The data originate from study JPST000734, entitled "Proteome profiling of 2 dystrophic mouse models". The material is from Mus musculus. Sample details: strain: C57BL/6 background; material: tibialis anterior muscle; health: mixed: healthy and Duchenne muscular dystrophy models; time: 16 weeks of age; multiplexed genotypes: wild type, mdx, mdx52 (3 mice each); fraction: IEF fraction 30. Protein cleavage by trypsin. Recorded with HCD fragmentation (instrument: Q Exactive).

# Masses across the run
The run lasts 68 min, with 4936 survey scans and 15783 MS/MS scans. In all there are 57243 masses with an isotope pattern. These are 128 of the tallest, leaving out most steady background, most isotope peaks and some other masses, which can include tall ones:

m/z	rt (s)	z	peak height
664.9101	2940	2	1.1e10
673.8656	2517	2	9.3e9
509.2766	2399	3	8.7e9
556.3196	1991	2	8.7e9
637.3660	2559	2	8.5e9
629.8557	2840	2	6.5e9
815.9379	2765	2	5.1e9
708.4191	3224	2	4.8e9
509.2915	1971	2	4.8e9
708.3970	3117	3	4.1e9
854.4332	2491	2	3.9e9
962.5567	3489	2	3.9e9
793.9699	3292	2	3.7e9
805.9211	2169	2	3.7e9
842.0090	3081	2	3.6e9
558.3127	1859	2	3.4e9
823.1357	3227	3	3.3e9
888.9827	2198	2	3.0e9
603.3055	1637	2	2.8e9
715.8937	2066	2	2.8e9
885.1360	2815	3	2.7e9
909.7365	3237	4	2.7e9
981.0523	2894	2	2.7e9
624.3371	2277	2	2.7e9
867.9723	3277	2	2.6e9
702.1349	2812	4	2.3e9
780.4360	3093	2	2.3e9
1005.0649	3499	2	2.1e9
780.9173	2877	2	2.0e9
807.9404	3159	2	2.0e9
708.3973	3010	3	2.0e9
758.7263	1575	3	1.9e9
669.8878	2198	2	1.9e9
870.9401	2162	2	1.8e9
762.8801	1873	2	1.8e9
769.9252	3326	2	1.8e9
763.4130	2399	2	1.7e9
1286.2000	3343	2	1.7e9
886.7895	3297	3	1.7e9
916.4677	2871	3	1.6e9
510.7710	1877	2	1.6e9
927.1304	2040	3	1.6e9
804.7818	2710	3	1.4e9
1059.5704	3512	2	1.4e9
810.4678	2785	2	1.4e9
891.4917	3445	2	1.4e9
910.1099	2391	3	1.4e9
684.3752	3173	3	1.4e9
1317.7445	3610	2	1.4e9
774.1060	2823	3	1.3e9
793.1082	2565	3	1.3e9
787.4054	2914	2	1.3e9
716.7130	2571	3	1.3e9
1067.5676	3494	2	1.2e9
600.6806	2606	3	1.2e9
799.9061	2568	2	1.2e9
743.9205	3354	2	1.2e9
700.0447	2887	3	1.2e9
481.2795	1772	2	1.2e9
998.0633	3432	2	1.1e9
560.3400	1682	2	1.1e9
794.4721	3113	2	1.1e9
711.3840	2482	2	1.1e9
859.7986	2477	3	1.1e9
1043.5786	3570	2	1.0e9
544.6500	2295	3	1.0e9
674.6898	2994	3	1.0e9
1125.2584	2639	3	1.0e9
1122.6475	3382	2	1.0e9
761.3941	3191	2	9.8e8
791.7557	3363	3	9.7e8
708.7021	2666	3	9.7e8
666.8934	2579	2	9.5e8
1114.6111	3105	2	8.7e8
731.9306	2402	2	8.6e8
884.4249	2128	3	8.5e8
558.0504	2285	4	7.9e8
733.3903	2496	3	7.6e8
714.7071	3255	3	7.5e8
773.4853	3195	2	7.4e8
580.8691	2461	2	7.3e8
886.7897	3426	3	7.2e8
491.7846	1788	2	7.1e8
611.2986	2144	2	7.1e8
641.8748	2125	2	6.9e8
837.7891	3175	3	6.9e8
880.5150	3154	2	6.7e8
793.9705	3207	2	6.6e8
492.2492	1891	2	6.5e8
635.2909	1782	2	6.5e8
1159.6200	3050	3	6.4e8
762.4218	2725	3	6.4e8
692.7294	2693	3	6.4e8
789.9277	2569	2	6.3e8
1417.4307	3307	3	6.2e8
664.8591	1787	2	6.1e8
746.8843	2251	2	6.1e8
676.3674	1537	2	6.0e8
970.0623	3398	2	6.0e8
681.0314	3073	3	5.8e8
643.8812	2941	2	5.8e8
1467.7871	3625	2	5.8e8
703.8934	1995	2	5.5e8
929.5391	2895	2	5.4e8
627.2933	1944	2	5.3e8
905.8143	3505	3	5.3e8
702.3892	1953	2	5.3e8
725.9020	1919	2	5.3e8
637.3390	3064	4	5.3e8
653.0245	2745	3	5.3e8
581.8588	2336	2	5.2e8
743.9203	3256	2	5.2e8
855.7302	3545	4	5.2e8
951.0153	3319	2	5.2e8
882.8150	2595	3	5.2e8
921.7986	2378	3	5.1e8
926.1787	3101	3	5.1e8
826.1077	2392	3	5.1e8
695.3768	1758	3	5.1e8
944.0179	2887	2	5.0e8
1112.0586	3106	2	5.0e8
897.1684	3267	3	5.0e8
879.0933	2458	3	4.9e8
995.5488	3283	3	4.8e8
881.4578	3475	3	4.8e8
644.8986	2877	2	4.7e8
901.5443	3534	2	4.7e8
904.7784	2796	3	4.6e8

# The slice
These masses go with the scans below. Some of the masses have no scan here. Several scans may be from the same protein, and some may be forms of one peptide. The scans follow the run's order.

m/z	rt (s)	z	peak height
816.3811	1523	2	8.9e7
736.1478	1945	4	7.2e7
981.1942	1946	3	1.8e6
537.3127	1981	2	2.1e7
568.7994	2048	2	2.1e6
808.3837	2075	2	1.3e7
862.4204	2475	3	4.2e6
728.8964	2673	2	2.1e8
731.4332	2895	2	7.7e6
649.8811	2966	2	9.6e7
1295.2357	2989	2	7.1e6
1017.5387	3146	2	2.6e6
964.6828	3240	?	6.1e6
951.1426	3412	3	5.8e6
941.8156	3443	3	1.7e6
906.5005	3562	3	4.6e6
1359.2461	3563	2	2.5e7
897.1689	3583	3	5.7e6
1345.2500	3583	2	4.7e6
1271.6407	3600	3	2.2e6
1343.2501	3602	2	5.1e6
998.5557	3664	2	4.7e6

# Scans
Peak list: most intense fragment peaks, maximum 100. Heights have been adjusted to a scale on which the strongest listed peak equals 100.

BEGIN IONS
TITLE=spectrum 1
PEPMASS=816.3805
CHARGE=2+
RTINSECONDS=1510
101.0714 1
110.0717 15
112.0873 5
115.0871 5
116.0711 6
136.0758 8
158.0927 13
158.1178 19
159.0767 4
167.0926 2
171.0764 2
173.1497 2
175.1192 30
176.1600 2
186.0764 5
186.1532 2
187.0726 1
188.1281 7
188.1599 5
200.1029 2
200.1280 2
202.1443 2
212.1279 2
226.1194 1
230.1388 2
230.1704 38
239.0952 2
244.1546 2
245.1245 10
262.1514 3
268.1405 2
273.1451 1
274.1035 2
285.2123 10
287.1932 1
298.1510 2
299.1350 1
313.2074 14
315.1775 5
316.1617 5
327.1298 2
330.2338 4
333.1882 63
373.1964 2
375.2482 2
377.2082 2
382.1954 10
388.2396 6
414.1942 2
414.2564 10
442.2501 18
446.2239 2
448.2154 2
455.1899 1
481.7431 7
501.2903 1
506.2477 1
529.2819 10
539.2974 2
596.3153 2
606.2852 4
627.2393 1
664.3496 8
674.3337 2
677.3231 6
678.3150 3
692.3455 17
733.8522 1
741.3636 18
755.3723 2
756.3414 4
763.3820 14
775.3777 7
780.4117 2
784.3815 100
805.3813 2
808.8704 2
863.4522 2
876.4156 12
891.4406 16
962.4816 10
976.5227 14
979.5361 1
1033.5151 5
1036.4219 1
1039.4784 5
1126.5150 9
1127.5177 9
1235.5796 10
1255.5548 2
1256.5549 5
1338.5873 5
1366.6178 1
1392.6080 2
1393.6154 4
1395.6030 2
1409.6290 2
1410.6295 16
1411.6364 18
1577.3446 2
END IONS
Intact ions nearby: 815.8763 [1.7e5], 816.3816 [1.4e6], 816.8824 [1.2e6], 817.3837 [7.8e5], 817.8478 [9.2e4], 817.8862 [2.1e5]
Best match: (+229.16)-M(+15.99)ESYAQAASDASR, probability 99%
From: Protein unc-45 homolog B (Unc45b, Q8CGY6)
Ion assignments: imm. Q 101.0714, imm. R-NH3 112.0873, imm. Y 136.0758, y1-NH3 158.0927, y1 175.1192, intact tag 230.1704, y2-NH3 245.1245, y2 262.1514, int ASD 274.1035, y3-H2O 315.1775, y3-NH3 316.1617, y3 333.1882, b1 377.2082, b2-CH4SO 442.2501, y4 448.2154, b2 506.2477, b3-CH4SO 529.2819, y6 606.2852, y7 677.3231, b4-CH4SO 692.3455, b4 756.3414, b5-CH4SO 763.3820, p-CH4SO++ 784.3815, y8 805.3813, y9 876.4156, b6-CH4SO 891.4406, b7-CH4SO 962.4816, b8-CH4SO 1033.5151, y10 1039.4784, y11 1126.5150, y11 13C 1127.5177, b10-CH4SO 1235.5796, y12 1255.5548

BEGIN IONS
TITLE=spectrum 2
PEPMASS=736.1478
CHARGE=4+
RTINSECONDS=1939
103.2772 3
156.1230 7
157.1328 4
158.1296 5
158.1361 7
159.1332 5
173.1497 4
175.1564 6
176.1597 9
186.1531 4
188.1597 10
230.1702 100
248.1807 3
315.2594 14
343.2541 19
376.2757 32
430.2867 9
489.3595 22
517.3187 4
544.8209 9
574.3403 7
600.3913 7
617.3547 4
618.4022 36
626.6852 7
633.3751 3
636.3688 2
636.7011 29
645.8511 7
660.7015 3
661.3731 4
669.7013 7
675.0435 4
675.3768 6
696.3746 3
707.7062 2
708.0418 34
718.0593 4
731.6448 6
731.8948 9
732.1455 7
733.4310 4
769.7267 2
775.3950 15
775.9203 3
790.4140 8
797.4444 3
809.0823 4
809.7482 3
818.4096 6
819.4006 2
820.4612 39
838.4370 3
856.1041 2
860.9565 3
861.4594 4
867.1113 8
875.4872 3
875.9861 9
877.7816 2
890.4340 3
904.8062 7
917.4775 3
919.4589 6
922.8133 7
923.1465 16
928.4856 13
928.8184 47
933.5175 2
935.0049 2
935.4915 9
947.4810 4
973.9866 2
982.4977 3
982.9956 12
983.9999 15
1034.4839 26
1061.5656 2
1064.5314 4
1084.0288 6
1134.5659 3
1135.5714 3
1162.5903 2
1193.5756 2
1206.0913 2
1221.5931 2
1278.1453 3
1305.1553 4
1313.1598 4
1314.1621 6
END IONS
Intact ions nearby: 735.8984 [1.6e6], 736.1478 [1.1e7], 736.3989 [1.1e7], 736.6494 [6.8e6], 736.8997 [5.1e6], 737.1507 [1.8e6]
Best match: (+229.16)-LSSGSEEDK(+229.16)K(+229.16)EEDSDEIK(+229.16), probability 99%
From: Cysteine and histidine-rich domain-containing protein 1 (Chordc1, Q9D1P4)
Ion assignments: intact tag 230.1702, a1 315.2594, b1 343.2541, y1 376.2757, b2 430.2867, y2 489.3595, b3 517.3187, b4 574.3403, y3-H2O 600.3913, y3 618.4022, b11+++ 626.6852, a5 633.3751, y10+++ 636.7011, b5 661.3731, b12+++ 669.7013, y11+++ 675.0435, y11+++ 13C 675.3768, b9++ 696.3746, b13+++ 708.0418, y12+++ 718.0593, p-H2O++++ 731.6448, p-NH3++++ 731.8948, p-NH3++++ 13C 732.1455, y4 733.4310, b15+++ 775.3950, y9++ 775.9203, b6 790.4140, y15+++ 809.0823, b16+++ 818.4096, y5 820.4612, b17+++ 856.1041, y17+++ 867.1113, y6-H2O 917.4775, b7 919.4589, y6 935.4915, b8 1034.4839, b13++ 1061.5656, y7 1064.5314, b15++ 1162.5903, y8 1193.5756

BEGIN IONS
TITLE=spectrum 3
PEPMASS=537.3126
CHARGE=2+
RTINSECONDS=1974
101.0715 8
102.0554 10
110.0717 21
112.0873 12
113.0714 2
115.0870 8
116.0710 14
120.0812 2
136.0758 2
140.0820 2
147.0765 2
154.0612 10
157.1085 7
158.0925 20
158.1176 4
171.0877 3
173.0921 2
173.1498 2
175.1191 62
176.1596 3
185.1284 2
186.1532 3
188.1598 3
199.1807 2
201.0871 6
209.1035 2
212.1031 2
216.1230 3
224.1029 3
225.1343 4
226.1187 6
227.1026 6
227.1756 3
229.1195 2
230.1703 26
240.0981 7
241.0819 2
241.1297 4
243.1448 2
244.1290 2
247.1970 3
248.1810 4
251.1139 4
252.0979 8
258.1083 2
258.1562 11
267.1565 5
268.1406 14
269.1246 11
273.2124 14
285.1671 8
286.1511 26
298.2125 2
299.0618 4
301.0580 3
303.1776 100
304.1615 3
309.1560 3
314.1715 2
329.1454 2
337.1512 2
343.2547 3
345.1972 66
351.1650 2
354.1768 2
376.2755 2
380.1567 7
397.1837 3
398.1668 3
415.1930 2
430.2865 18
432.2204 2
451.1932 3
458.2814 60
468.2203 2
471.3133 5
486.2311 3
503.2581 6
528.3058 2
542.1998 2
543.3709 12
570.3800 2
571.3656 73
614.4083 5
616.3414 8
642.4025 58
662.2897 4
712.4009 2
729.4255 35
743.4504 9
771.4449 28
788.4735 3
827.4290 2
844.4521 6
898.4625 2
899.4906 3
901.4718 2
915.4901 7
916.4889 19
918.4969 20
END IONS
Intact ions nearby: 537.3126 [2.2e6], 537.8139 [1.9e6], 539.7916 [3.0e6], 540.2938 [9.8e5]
Best match: (+229.16)-DLLAEQR, probability 99%
From: Protein THEM6 (Them6, Q80ZW2)
Ion assignments: imm. Q 101.0715, imm. E 102.0554, imm. R-NH3 112.0873, y1-H2O 157.1085, y1-NH3 158.0925, int AE-CO 173.0921, y1 175.1191, int LA 185.1284, int LL-CO 199.1807, int AE 201.0871, int LL 227.1756, intact tag 230.1703, int EQ-H2O 240.0981, int EQ 258.1083, y2-H2O 285.1671, y2-NH3 286.1511, int LLA 298.2125, y2 303.1776, int LAE 314.1715, int AEQ 329.1454, b1 345.1972, y3-NH3 415.1930, a2 430.2865, y3 432.2204, b2 458.2814, y4-NH3 486.2311, y4 503.2581, p-H2O++ 528.3058, a3 543.3709, b3 571.3656, a4 614.4083, y5 616.3414, b4 642.4025, y6-NH3 712.4009, y6 729.4255, a5 743.4504, b5 771.4449

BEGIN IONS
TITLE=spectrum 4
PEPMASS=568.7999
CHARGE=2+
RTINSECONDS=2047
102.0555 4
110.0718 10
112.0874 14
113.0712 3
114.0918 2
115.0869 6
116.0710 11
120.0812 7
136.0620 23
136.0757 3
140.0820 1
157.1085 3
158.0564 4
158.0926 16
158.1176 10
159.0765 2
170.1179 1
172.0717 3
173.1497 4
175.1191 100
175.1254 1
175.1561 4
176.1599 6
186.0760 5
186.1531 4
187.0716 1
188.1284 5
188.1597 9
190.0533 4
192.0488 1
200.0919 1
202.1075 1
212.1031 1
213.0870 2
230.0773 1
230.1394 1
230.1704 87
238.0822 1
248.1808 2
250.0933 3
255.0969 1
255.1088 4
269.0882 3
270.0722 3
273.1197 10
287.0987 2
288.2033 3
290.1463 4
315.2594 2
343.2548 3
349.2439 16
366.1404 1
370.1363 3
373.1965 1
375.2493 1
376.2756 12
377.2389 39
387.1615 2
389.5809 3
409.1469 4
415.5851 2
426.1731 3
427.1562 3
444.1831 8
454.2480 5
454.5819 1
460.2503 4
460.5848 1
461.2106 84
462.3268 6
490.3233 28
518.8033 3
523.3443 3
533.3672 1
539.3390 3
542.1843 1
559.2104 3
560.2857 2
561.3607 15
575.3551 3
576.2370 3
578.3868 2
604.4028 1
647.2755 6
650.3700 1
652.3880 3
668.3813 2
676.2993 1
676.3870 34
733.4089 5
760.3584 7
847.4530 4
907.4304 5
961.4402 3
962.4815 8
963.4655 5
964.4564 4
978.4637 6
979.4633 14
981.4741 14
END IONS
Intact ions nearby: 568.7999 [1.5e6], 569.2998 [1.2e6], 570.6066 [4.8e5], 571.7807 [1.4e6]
Best match: (+229.16)-FLADGNDR, probability 99%
From: Protein unc-45 homolog B (Unc45b, Q8CGY6)
Ion assignments: imm. R-NH3 112.0874, imm. F 120.0812, y1-H2O 157.1085, y1-NH3 158.0926, int AD-CO 159.0765, int GN 172.0717, y1 175.1191, int AD 187.0716, int ND 230.0773, intact tag 230.1704, y2-NH3 273.1197, int DGN 287.0987, y2 290.1463, a1 349.2439, b1 377.2389, y3-NH3 387.1615, y4-NH3 444.1831, y4 461.2106, a2 462.3268, b2 490.3233, a3 533.3672, y5-NH3 559.2104, p-NH3++ 560.2857, b3 561.3607, y5 576.2370, y6 647.2755, b4 676.3870, b5 733.4089, y7 760.3584, b6 847.4530, b7 962.4815

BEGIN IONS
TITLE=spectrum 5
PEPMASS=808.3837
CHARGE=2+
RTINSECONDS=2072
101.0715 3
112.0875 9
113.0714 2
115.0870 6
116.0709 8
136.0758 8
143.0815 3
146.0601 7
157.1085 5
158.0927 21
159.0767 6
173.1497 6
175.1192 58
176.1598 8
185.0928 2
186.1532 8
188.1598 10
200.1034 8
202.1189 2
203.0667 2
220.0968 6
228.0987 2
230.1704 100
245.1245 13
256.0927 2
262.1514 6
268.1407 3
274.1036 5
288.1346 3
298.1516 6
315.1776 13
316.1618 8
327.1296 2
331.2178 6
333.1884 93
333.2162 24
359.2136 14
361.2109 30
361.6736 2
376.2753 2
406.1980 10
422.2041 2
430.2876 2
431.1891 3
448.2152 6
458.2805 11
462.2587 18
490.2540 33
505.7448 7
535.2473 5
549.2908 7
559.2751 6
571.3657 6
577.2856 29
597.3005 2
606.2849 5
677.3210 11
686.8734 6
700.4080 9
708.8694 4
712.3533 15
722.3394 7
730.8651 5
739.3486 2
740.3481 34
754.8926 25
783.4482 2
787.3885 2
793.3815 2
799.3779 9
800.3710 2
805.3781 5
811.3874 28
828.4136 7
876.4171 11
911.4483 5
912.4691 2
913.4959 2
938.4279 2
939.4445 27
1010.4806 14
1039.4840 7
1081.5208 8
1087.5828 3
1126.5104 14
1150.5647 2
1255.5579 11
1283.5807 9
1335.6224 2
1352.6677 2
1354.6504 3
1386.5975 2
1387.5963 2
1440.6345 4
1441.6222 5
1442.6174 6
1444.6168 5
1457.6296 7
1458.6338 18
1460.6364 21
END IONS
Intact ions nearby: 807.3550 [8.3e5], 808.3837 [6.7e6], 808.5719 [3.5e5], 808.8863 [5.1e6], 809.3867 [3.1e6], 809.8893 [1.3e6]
Compared with scan 1, this peptide measures about 15.99 Da lighter. Shared peaks include that scan's y4, y6, y7, y8, y9, y10, y11 and y12. Moved by the same mass: that scan's b1 to 361.2109, b2 to 490.2540, b4 to 740.3481.
Best match: (+229.16)-MESYAQAASDASR, probability 99%
From: Protein unc-45 homolog B (Unc45b, Q8CGY6)
Ion assignments: imm. Q 101.0715, imm. R-NH3 112.0875, int AA-CO 115.0870, imm. Y 136.0758, int AA 143.0815, y1-H2O 157.1085, y1-NH3 158.0927, int AS 159.0767, y1 175.1192, int AQ 200.1034, int SD 203.0667, intact tag 230.1704, y2-NH3 245.1245, int ASD-H2O 256.0927, y2 262.1514, int ASD 274.1036, y3-H2O 315.1776, y3-NH3 316.1618, y3 333.1884, a1 333.2162, b1 361.2109, y4-NH3 431.1891, y4 448.2152, a2 462.2587, b2 490.2540, y5 535.2473, a3 549.2908, b3-H2O 559.2751, b3 577.2856, y6 606.2849, y7 677.3210, a4 712.3533, b4-H2O 722.3394, b4 740.3481, b5-H2O 793.3815, p-H2O++ 799.3779, y8 805.3781, b5 811.3874, y9 876.4171, a6 911.4483, b6 939.4445, b7 1010.4806, y10 1039.4840, b8 1081.5208, y11 1126.5104, y12 1255.5579, b10 1283.5807

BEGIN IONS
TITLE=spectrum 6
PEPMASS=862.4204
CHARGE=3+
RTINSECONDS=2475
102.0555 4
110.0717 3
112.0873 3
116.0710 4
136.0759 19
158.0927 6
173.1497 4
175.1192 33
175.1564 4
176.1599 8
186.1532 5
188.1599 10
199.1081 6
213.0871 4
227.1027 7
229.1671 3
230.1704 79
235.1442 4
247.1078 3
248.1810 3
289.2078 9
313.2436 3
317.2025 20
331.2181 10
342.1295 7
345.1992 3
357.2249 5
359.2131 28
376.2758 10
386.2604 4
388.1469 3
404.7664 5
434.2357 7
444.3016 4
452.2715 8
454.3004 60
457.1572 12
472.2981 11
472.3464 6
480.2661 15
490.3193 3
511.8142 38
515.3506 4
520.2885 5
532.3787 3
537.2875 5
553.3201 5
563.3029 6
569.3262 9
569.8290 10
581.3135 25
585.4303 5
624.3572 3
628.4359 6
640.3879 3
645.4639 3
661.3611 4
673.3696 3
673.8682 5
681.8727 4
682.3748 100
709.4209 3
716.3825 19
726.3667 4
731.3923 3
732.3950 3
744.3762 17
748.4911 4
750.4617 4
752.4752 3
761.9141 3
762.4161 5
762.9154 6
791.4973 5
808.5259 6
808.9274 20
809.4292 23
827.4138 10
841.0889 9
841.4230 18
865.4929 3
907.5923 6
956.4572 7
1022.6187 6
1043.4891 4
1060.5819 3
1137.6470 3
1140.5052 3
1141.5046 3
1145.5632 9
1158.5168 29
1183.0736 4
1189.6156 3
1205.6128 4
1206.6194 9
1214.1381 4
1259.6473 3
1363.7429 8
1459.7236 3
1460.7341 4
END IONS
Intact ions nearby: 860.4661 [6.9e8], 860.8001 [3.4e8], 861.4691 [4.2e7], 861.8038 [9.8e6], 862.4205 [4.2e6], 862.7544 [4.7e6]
Best match: (+229.16)-SYTYM(+15.99)ESDPEDDVYLK(+229.16)R, probability 99%
From: Large ribosomal subunit protein uL1m (Mrpl1, Q99N96)
Ion assignments: imm. E 102.0555, imm. R-NH3 112.0873, imm. Y 136.0759, y1-NH3 158.0927, y1 175.1192, int PE-CO 199.1081, int DP 213.0871, int PE 227.1027, intact tag 230.1704, a1 289.2078, b1 317.2025, int DPE 342.1295, y4++ 404.7664, a2 452.2715, y5++ 454.3004, int DPED 457.1572, b2 480.2661, y6++ 511.8142, y2-NH3 515.3506, y2 532.3787, a3 553.3201, b3-H2O 563.3029, y7++ 569.3262, y7++ 13C 569.8290, b3 581.3135, y3-NH3 628.4359, y3 645.4639, y9-H2O++ 673.3696, y9-NH3++ 673.8682, y9++ 682.3748, a4 716.3825, b4-H2O 726.3667, b4 744.3762, y4-NH3 791.4973, y4 808.5259, b5-CH4SO 827.4138, p-CH4SO+++ 841.0889, p-CH4SO+++ 13C 841.4230, y5 907.5923, b6-CH4SO 956.4572, y6 1022.6187, b7-CH4SO 1043.4891, y7 1137.6470, b8-CH4SO 1158.5168, y9 1363.7429

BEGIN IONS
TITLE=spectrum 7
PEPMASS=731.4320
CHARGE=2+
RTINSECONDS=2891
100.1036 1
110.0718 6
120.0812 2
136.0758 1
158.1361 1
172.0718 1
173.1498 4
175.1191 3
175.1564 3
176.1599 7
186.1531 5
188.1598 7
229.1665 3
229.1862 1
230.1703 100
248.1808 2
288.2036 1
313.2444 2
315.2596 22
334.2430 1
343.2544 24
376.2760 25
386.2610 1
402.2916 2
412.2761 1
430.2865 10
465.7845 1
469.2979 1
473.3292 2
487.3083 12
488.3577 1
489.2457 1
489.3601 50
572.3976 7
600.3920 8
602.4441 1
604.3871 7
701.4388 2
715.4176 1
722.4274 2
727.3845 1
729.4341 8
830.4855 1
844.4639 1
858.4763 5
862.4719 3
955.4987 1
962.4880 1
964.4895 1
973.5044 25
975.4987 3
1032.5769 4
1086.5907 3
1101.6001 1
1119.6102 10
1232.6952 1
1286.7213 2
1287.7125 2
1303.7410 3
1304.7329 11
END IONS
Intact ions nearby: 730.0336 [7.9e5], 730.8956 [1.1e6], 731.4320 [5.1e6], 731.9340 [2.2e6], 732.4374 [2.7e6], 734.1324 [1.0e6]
Best match: (+229.16)-ISGLEEDLK(+229.16), probability 99%
From: Rho-associated protein kinase 2 (Rock2, P70336)
Ion assignments: intact tag 230.1703, a1 315.2596, b1 343.2544, y1 376.2760, a2 402.2916, b2-H2O 412.2761, b2 430.2865, b3-H2O 469.2979, b3 487.3083, y2 489.3601, a4 572.3976, b4 600.3920, y3 604.3871, a5 701.4388, y4-H2O 715.4176, p-H2O++ 722.4274, b5 729.4341, a6 830.4855, y5-H2O 844.4639, b6 858.4763, y5 862.4719, b7-H2O 955.4987, b7 973.5044, y7 1032.5769, b8 1086.5907, y8-H2O 1101.6001, y8 1119.6102

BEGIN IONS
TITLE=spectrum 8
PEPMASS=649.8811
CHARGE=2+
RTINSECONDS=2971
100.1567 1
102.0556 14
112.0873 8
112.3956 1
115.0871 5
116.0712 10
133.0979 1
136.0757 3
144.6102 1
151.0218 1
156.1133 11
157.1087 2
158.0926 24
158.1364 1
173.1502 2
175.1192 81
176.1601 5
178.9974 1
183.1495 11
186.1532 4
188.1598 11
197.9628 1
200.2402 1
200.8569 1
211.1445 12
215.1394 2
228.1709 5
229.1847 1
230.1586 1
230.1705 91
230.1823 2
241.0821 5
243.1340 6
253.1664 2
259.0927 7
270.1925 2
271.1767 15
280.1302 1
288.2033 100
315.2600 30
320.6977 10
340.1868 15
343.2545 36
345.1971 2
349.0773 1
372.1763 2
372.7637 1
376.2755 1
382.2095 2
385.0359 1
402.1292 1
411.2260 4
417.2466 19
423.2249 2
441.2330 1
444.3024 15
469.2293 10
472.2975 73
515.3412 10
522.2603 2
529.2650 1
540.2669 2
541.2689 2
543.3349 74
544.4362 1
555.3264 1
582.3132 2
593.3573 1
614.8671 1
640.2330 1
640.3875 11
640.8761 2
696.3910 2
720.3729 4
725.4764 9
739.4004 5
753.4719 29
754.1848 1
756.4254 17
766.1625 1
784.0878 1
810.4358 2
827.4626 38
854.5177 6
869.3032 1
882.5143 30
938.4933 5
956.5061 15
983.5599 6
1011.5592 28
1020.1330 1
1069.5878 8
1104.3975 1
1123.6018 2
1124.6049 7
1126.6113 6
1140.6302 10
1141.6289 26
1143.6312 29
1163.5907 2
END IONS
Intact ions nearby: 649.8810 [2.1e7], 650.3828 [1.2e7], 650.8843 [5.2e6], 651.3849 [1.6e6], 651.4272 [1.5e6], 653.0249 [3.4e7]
Best match: (+229.16)-LEAPLEELR, probability 99%
From: 26S proteasome non-ATPase regulatory subunit 5 (Psmd5, Q8BJY1)
Ion assignments: imm. E 102.0556, imm. R-NH3 112.0873, y1-H2O 157.1087, y1-NH3 158.0926, y1 175.1192, int PL-CO 183.1495, int PL 211.1445, int LE-CO 215.1394, intact tag 230.1705, int EE-H2O 241.0821, int LE 243.1340, int EE 259.0927, y2-H2O 270.1925, y2-NH3 271.1767, y2 288.2033, a1 315.2600, int PLE 340.1868, b1 343.2545, int LEE 372.1763, int EAPL 411.2260, y3 417.2466, a2 444.3024, int PLEE 469.2293, b2 472.2975, a3 515.3412, y4-NH3 529.2650, b3 543.3349, int PLEEL 582.3132, b4 640.3875, p-H2O++ 640.8761, a5 725.4764, y6-NH3 739.4004, b5 753.4719, y6 756.4254, y7-NH3 810.4358, y7 827.4626, a6 854.5177, b6 882.5143, y8-H2O 938.4933, y8 956.5061, a7 983.5599, b7 1011.5592

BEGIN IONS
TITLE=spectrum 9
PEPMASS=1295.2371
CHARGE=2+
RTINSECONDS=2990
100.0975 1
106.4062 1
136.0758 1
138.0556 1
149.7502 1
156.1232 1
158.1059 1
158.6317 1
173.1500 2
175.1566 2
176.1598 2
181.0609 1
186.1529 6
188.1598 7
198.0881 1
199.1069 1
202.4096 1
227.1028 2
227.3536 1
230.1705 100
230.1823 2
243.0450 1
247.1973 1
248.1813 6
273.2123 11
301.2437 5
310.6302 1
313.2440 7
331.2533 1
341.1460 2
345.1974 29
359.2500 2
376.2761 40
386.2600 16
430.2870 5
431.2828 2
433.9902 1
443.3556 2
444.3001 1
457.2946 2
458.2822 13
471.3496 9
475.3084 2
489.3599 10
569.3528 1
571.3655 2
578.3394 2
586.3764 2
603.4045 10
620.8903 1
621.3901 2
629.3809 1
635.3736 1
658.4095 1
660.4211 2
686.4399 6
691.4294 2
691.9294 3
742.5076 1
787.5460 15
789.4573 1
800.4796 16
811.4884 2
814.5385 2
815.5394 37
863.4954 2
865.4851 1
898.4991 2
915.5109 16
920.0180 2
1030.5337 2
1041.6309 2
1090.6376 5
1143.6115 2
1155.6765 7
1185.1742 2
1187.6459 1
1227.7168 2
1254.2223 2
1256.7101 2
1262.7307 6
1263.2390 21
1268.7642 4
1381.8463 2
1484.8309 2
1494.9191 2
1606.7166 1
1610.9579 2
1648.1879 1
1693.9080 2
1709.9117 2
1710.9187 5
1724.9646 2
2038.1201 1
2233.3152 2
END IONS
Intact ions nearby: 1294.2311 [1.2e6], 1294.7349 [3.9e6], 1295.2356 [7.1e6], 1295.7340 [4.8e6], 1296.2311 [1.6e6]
Best match: (+229.16)-DLK(+229.16)PENILLDDNM(+15.99)NIK(+229.16) at M+1, probability 99%
From: Phosphorylase b kinase gamma catalytic chain, skeletal muscle/heart isoform (Phkg1, P07934)
Ion assignments: intact tag 230.1705, int PEN 341.1460, b1 345.1974, y1-NH3 359.2500, y1 376.2761, a2 430.2870, b2 458.2822, y2-H2O 471.3496, y2 489.3599, y3-NH3 586.3764, y3 603.4045, y4-CH4SO 686.4399, b8++ 691.4294, b8++ 13C 691.9294, a3 787.5460, y5-CH4SO 800.4796, b3 815.5394, y6-CH4SO 915.5109, b12++ 920.0180, y7-CH4SO 1030.5337, b5 1041.6309, b6 1155.6765, y9-CH4SO 1256.7101, p-CH4SO++ 1262.7307, p-CH4SO++ 13C 1263.2390, b7 1268.7642, b8 1381.8463, b9 1494.9191

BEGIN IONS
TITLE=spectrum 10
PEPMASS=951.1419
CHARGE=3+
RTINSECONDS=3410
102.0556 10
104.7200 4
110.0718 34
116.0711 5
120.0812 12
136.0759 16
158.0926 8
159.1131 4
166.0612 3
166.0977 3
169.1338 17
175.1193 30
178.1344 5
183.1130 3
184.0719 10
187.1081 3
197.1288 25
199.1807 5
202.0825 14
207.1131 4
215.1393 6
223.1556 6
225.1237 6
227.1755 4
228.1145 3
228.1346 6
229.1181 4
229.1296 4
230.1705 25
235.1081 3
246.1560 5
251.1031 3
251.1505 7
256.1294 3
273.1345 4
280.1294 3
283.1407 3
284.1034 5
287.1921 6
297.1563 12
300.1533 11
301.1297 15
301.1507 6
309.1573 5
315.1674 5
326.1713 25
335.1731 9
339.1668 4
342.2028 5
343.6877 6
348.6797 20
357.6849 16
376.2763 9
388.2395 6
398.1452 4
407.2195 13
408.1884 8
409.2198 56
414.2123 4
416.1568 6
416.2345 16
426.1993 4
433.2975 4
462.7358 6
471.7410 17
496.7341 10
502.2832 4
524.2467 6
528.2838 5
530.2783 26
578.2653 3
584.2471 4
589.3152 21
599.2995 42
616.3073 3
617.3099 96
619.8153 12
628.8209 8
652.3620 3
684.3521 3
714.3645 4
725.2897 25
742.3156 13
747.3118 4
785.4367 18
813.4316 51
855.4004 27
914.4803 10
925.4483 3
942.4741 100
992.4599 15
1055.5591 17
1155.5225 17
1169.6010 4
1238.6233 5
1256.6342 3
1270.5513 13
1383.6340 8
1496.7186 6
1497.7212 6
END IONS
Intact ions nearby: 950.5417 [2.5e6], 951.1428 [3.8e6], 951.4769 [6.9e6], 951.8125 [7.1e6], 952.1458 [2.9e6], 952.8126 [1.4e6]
Best match: (+229.16)-GENSPVEINSVLLDYHLW(+31.99)DYAR, probability 90%
From: Queuosine 5'-phosphate N-glycosylase/hydrolase (QNG1, G3X8U3)
Ion assignments: imm. E 102.0556, imm. H 110.0718, imm. Y 136.0759, y1-NH3 158.0926, int SV-CO 159.1131, int PV-CO 169.1338, y1 175.1193, int NS-H2O 184.0719, int SV 187.1081, int PV 197.1288, int LL-CO 199.1807, int NS 202.0825, int YA-CO 207.1131, int HL-CO 223.1556, int LL 227.1755, int IN 228.1346, int VE 229.1181, y2-NH3 229.1296, intact tag 230.1705, int YA 235.1081, y2 246.1560, int HL 251.1505, int YH-CO 273.1345, int NSV-H2O 283.1407, b1 287.1921, int INS-H2O 297.1563, int YH 301.1297, int NSV 301.1507, int INS 315.1674, int PVE 326.1713, int VEI 342.2028, a2 388.2395, y3 409.2198, int YHL 414.2123, int DYH 416.1568, b2 416.2345, y7++ 496.7341, a3 502.2832, y4 524.2467, b3 530.2783, y8++ 578.2653, int HLW(+31.99)D 584.2471, a4 589.3152, b4-H2O 599.2995, b4 617.3099, b5 714.3645, y5-NH3 725.2897, y5 742.3156, a6 785.4367, b6 813.4316, y6 855.4004, a7 914.4803, b7-NH3 925.4483, b7 942.4741, y7 992.4599, b8 1055.5591, y8 1155.5225, b9 1169.6010, b10-H2O 1238.6233, b10 1256.6342, y9 1270.5513, y10 1383.6340, y11 1496.7186, y11 13C 1497.7212

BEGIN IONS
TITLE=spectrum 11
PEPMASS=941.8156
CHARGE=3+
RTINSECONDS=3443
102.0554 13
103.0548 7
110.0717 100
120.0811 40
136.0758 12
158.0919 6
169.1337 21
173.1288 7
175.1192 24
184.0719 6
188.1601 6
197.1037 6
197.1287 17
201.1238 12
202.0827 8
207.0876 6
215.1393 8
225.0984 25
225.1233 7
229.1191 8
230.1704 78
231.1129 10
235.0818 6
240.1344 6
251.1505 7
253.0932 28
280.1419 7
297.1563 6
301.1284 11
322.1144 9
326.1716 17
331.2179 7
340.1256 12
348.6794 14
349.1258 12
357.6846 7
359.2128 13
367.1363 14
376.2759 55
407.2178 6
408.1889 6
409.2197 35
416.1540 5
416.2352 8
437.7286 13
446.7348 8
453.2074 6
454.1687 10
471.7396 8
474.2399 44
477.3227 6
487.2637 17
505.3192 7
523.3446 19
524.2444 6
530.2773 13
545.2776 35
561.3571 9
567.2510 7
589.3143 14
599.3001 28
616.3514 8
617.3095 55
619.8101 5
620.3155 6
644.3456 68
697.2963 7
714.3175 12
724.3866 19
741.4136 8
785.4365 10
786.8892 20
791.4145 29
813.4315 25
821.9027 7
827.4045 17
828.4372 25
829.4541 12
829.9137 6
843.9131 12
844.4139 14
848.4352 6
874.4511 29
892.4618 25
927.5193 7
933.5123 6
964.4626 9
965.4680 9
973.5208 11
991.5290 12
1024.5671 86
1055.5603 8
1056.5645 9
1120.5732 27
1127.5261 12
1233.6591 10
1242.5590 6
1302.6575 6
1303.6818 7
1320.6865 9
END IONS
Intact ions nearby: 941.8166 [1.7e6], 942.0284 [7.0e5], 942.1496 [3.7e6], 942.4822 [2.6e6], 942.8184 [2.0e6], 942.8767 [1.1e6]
Relative to scan 10, this peptide measures about 27.98 Da lighter. Recurring here: scan 10's b2, b3, b4, b6, b8, y1, y3 and y4. Shifted by that mass: scan 10's y6 to 827.4045, y7 to 964.4626, y8 to 1127.5261, y9 to 1242.5590.
Best match: (+229.16)-GENSPVEINSVLLDYHLW(+3.99)DYAR, probability 90%
From: Queuosine 5'-phosphate N-glycosylase/hydrolase (QNG1, G3X8U3)
Ion assignments: imm. E 102.0554, imm. H 110.0717, imm. Y 136.0758, y1-NH3 158.0919, y1 175.1192, intact tag 230.1704, int PVE 326.1716, y3 409.2197, int DYH 416.1540, b2 416.2352, y4 524.2444, b3 530.2773, a4 589.3143, b4-H2O 599.3001, b4 617.3095, y5-NH3 697.2963, y5 714.3175, a6 785.4365, b6 813.4315, y6 827.4045, y7 964.4626, y7 13C 965.4680, b8 1055.5603, b8 13C 1056.5645, y8 1127.5261, y9 1242.5590

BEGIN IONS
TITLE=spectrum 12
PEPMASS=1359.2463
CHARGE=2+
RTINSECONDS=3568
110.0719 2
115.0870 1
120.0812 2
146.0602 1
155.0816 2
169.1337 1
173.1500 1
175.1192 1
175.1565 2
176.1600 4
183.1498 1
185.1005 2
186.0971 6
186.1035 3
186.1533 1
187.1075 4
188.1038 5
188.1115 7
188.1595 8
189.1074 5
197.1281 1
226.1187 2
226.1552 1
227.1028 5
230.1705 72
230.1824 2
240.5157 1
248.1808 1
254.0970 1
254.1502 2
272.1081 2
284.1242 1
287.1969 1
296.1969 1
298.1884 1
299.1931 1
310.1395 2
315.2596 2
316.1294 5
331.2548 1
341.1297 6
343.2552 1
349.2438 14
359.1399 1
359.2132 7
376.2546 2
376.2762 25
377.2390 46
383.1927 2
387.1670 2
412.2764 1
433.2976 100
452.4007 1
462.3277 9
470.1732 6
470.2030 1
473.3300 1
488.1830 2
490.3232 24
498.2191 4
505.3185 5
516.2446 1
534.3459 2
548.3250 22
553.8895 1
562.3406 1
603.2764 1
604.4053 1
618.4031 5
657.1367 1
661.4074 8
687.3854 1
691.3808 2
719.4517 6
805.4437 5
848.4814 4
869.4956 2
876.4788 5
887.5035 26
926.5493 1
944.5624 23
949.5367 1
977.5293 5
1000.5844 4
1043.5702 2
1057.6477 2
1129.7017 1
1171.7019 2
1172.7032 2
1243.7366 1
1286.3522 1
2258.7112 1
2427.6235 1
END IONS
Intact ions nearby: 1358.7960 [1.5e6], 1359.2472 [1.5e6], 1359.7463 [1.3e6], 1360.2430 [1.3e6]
Best match: (+229.16)-FLPW(+31.99)ATPGVEDSVLPQTLEK(+229.16), probability 85%
From: Striated muscle-specific serine/threonine-protein kinase (Speg, Q62407)
Ion assignments: imm. F 120.0812, intact tag 230.1705, int PGV 254.1502, a1 349.2438, y1 376.2762, b1 377.2390, int PGVE 383.1927, int PW(+31.99)A 387.1670, a2 462.3277, b2 490.3232, int PGVED 498.2191, y2 505.3185, y3 618.4031, y4 719.4517, b4 805.4437, b5 876.4788, y6-H2O 926.5493, y6 944.5624, a6 949.5367, b6 977.5293, y7 1057.6477, y9 1243.7366

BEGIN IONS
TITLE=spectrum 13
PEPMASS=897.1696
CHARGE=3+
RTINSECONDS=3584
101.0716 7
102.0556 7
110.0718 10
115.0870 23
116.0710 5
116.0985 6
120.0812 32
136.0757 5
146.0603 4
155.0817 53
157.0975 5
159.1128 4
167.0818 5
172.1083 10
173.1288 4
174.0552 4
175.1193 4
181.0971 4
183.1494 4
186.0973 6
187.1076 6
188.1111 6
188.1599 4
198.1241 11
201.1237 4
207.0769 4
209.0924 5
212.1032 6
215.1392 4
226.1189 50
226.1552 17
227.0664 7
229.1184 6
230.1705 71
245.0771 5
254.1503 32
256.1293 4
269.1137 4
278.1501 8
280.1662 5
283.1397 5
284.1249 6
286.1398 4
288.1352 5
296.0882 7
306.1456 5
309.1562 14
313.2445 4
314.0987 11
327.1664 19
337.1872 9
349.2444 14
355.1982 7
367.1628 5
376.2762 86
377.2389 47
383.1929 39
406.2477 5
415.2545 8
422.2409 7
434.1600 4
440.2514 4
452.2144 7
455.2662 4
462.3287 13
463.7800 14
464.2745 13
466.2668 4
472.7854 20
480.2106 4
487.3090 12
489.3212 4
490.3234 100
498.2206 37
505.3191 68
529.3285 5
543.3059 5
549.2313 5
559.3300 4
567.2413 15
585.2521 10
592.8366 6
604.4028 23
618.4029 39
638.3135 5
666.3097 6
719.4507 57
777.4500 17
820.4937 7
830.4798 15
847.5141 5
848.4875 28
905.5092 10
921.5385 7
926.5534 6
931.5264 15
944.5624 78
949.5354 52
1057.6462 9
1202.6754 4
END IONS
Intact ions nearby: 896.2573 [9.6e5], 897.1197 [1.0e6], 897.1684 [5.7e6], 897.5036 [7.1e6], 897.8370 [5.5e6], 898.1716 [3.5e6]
Relative to scan 12, the neutral mass is about 27.99 Da lighter. Shared peaks include scan 12's b1, b2, y1, y2, y3, y4, y6 and y7. Moved by the same mass: that scan's b4 to 777.4500, b5 to 848.4875, b6 to 949.5354.
Best match: (+229.16)-FLPW(+3.99)ATPGVEDSVLPQTLEK(+229.16), probability 90%
From: Striated muscle-specific serine/threonine-protein kinase (Speg, Q62407)
Ion assignments: imm. Q 101.0716, imm. E 102.0556, imm. F 120.0812, int PG 155.0817, int GV 157.0975, int SV-CO 159.1128, int SV 187.1076, int PQ-CO 198.1241, int VE-CO 201.1237, int TL 215.1392, int PQ 226.1189, int ED-H2O 227.0664, int VE 229.1184, intact tag 230.1705, int ED 245.0771, int PGV 254.1503, int TPG 256.1293, int GVE 286.1398, int PW(+3.99) 288.1352, int PQT-H2O 309.1562, int PQT 327.1664, a1 349.2444, int TPGV 355.1982, y1 376.2762, b1 377.2389, int PGVE 383.1929, y5-H2O++ 415.2545, int LPQT 440.2514, a2 462.3287, y6-H2O++ 463.7800, y6-NH3++ 464.2745, y6++ 472.7854, y2-H2O 487.3090, b2 490.3234, int PGVED 498.2206, y2 505.3191, y7++ 529.3285, int PGVEDS 585.2521, y3 618.4029, y4 719.4507, b4 777.4500, a5 820.4937, b5-H2O 830.4798, y5 847.5141, b5 848.4875, a6 921.5385, y6-H2O 926.5534, b6-H2O 931.5264, y6 944.5624, b6 949.5354, y7 1057.6462, b9 1202.6754

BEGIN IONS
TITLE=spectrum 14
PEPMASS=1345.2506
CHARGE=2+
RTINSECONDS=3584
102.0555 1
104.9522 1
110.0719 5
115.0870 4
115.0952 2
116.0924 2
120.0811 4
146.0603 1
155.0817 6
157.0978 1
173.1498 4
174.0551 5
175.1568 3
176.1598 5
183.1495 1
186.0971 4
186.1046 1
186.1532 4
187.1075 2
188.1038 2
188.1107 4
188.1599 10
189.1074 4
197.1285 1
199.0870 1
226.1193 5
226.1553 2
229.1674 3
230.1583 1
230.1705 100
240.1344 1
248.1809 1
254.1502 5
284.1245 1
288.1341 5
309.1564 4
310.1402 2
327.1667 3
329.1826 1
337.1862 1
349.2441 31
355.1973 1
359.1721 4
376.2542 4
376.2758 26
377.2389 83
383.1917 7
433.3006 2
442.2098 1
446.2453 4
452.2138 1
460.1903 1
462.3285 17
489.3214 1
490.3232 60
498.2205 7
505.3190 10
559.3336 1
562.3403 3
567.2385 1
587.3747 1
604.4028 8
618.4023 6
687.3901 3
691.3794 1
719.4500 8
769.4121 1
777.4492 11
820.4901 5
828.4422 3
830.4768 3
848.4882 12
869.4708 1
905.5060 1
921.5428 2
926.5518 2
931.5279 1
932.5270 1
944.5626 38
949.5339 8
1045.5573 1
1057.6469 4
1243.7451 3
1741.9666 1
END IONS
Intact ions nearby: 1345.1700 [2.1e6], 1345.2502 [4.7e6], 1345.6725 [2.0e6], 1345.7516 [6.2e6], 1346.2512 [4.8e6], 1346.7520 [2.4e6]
The same neutral mass as scan 13, at another charge and at about the same time. Shared peaks include scan 13's b5, b6, y1, y2, y3, y4, y6 and y7.
Best match: (+229.16)-FLPW(+3.99)ATPGVEDSVLPQTLEK(+229.16), probability 90%
From: Striated muscle-specific serine/threonine-protein kinase (Speg, Q62407)
Ion assignments: imm. E 102.0555, imm. F 120.0811, int PG 155.0817, int GV 157.0978, int SV 187.1075, int PQ 226.1193, intact tag 230.1705, int PGV 254.1502, int PW(+3.99) 288.1341, int PQT-H2O 309.1564, int PQT 327.1667, a1 349.2441, int TPGV 355.1973, int PW(+3.99)A 359.1721, y1 376.2758, b1 377.2389, int PGVE 383.1917, a2 462.3285, b2 490.3232, int PGVED 498.2205, y2 505.3190, b3 587.3747, y3 618.4023, y4 719.4500, b4 777.4492, a5 820.4901, b5-H2O 830.4768, b5 848.4882, a6 921.5428, y6-H2O 926.5518, b6-H2O 931.5279, y6 944.5626, b6 949.5339, y7 1057.6469, y9 1243.7451

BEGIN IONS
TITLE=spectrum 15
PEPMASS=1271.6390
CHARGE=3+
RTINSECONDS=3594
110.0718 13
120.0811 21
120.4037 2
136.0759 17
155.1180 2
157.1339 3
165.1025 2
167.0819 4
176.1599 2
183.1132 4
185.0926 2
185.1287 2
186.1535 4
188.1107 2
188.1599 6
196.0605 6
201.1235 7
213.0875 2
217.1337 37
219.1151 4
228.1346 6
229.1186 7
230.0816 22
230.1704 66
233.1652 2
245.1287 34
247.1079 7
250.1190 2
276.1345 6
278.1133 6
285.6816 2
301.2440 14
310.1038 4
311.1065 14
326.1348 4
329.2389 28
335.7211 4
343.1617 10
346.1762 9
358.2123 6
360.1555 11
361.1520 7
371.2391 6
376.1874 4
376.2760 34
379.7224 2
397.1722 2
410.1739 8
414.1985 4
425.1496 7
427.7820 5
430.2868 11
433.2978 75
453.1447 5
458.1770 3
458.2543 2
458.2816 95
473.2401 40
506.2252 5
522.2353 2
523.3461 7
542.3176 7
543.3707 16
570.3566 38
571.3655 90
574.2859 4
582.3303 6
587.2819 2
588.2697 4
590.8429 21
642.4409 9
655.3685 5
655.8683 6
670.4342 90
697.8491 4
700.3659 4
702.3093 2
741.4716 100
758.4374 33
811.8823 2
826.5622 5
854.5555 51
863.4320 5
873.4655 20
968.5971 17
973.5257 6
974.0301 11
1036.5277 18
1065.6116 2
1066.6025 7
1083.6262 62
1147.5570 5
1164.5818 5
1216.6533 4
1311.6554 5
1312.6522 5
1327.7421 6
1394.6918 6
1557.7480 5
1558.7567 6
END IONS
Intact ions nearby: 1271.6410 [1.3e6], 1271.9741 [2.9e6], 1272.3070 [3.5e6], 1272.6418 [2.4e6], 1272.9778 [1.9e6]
Best match: (+229.16)-VEIVAINDPFIDLNYM(+15.99)VYM(+15.99)FQYDSTHGK(+229.16), probability 99%
From: Glyceraldehyde-3-phosphate dehydrogenase (Gapdh, P16858)
Ion assignments: imm. H 110.0718, imm. F 120.0811, imm. Y 136.0759, int AI-CO 157.1339, int DP-CO 185.0926, int AI 185.1287, int ID-CO 201.1235, int DP 213.0875, int PF-CO 217.1337, int IN 228.1346, int ID 229.1186, intact tag 230.1704, int PF 245.1287, int NY-CO 250.1190, int FQ 276.1345, int NY 278.1133, y3++ 285.6816, a1 301.2440, int YM(+15.99) 311.1065, b1 329.2389, int IND 343.1617, int PFI 358.2123, int DPF 360.1555, int FID 376.1874, y1 376.2760, y5++ 379.7224, int YM(+15.99)V 410.1739, int AIND 414.1985, int NYM(+15.99) 425.1496, a2 430.2868, y2 433.2978, int YM(+15.99)F 458.1770, b2 458.2816, int DPFI 473.2401, int DLNY 506.2252, a3 543.3707, y3 570.3566, b3 571.3655, y8-NH3++ 574.2859, a4 642.4409, b4 670.4342, int PFIDLN 700.3659, b5 741.4716, y5 758.4374, a6 826.5622, b6 854.5555, y6 873.4655, b7 968.5971, y7 1036.5277, b8-H2O 1065.6116, b8-NH3 1066.6025, b8 1083.6262, y8-NH3 1147.5570, y8 1164.5818, y9 1311.6554, y9 13C 1312.6522, b10 1327.7421, y10-CH4SO 1394.6918, y11-CH4SO 1557.7480, y11-CH4SO 13C 1558.7567

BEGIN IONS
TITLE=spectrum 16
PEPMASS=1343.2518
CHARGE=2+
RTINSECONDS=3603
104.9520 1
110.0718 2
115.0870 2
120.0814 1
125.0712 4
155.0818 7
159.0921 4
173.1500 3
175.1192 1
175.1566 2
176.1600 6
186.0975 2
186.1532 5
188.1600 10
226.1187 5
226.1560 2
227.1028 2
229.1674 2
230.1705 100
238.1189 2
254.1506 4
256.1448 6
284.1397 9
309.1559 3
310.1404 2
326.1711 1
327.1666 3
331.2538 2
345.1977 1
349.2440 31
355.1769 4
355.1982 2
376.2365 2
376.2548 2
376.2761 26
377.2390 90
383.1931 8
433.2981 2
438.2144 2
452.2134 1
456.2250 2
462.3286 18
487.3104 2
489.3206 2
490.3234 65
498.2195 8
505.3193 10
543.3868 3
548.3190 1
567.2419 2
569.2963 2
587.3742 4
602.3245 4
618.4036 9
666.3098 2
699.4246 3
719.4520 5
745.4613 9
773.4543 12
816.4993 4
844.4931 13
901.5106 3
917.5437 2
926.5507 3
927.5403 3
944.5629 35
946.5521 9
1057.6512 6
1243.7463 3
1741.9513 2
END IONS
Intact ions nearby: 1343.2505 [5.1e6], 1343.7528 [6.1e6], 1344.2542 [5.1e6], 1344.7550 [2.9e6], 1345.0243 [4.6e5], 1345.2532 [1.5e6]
Against scan 14, this peptide measures about 4.00 Da lighter. Recurring here: scan 14's b3, y1, y2, y3, y4, y6, y7 and y9. Shifted by that mass: that scan's b4 to 773.4543, b5 to 844.4931.
Best match: (+229.16)-FLPWATPGVEDSVLPQTLEK(+229.16), probability 99%
From: Striated muscle-specific serine/threonine-protein kinase (Speg, Q62407)
Ion assignments: imm. F 120.0814, int PG 155.0818, imm. W 159.0921, int PQ 226.1187, intact tag 230.1705, int PGV 254.1506, int PW-CO 256.1448, int PW 284.1397, int PQT-H2O 309.1559, int PQT 327.1666, a1 349.2440, int PWA 355.1769, int TPGV 355.1982, y1 376.2761, b1 377.2390, int PGVE 383.1931, int PWAT 456.2250, a2 462.3286, y2-H2O 487.3104, b2 490.3234, int PGVED 498.2195, y2 505.3193, int PQTLE 569.2963, b3 587.3742, y3 618.4036, y4 719.4520, a4 745.4613, b4 773.4543, a5 816.4993, b5 844.4931, y6-H2O 926.5507, y6 944.5629, y7 1057.6512, y9 1243.7463, b14 1741.9513

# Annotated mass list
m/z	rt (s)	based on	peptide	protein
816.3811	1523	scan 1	(+229.16)-M(+15.99)ESYAQAASDASR	Unc45b
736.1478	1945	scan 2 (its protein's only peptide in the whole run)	(+229.16)-LSSGSEEDK(+229.16)K(+229.16)EEDSDEIK(+229.16)	Chordc1 (rests on one peptide)
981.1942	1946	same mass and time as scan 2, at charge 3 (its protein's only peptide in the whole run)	(+229.16)-LSSGSEEDK(+229.16)K(+229.16)EEDSDEIK(+229.16)	Chordc1 (rests on one peptide)
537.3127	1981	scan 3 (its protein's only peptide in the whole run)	(+229.16)-DLLAEQR	Them6 (rests on one peptide)
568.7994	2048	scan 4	(+229.16)-FLADGNDR	Unc45b
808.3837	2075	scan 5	(+229.16)-MESYAQAASDASR	Unc45b
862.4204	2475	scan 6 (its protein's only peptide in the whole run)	(+229.16)-SYTYM(+15.99)ESDPEDDVYLK(+229.16)R	Mrpl1 (rests on one peptide)
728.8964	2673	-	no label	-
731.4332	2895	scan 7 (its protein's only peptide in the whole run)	(+229.16)-ISGLEEDLK(+229.16)	Rock2 (rests on one peptide)
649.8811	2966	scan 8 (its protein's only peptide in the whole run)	(+229.16)-LEAPLEELR	Psmd5 (rests on one peptide)
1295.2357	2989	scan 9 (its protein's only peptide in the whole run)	(+229.16)-DLK(+229.16)PENILLDDNM(+15.99)NIK(+229.16) at M+1	Phkg1 (rests on one peptide)
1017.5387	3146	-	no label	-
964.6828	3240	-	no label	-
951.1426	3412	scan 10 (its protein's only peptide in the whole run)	(+229.16)-GENSPVEINSVLLDYHLW(+31.99)DYAR	QNG1 (rests on one peptide)
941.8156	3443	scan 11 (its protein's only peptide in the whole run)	(+229.16)-GENSPVEINSVLLDYHLW(+3.99)DYAR	QNG1 (rests on one peptide)
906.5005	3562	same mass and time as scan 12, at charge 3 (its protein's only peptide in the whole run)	(+229.16)-FLPW(+31.99)ATPGVEDSVLPQTLEK(+229.16)	Speg (rests on one peptide)
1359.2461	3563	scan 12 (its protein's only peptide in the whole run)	(+229.16)-FLPW(+31.99)ATPGVEDSVLPQTLEK(+229.16)	Speg (rests on one peptide)
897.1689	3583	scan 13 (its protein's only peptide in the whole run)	(+229.16)-FLPW(+3.99)ATPGVEDSVLPQTLEK(+229.16)	Speg (rests on one peptide)
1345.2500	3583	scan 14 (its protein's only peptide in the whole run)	(+229.16)-FLPW(+3.99)ATPGVEDSVLPQTLEK(+229.16)	Speg (rests on one peptide)
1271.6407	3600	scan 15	(+229.16)-VEIVAINDPFIDLNYM(+15.99)VYM(+15.99)FQYDSTHGK(+229.16)	Gapdh
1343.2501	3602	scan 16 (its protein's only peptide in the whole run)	(+229.16)-FLPWATPGVEDSVLPQTLEK(+229.16)	Speg (rests on one peptide)
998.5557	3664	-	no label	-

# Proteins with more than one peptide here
- Scans 1, 4 and 5: 2 peptides of Protein unc-45 homolog B (Unc45b, Q8CGY6). These scans cover residues 56-68 and 798-805 of its 931 residues.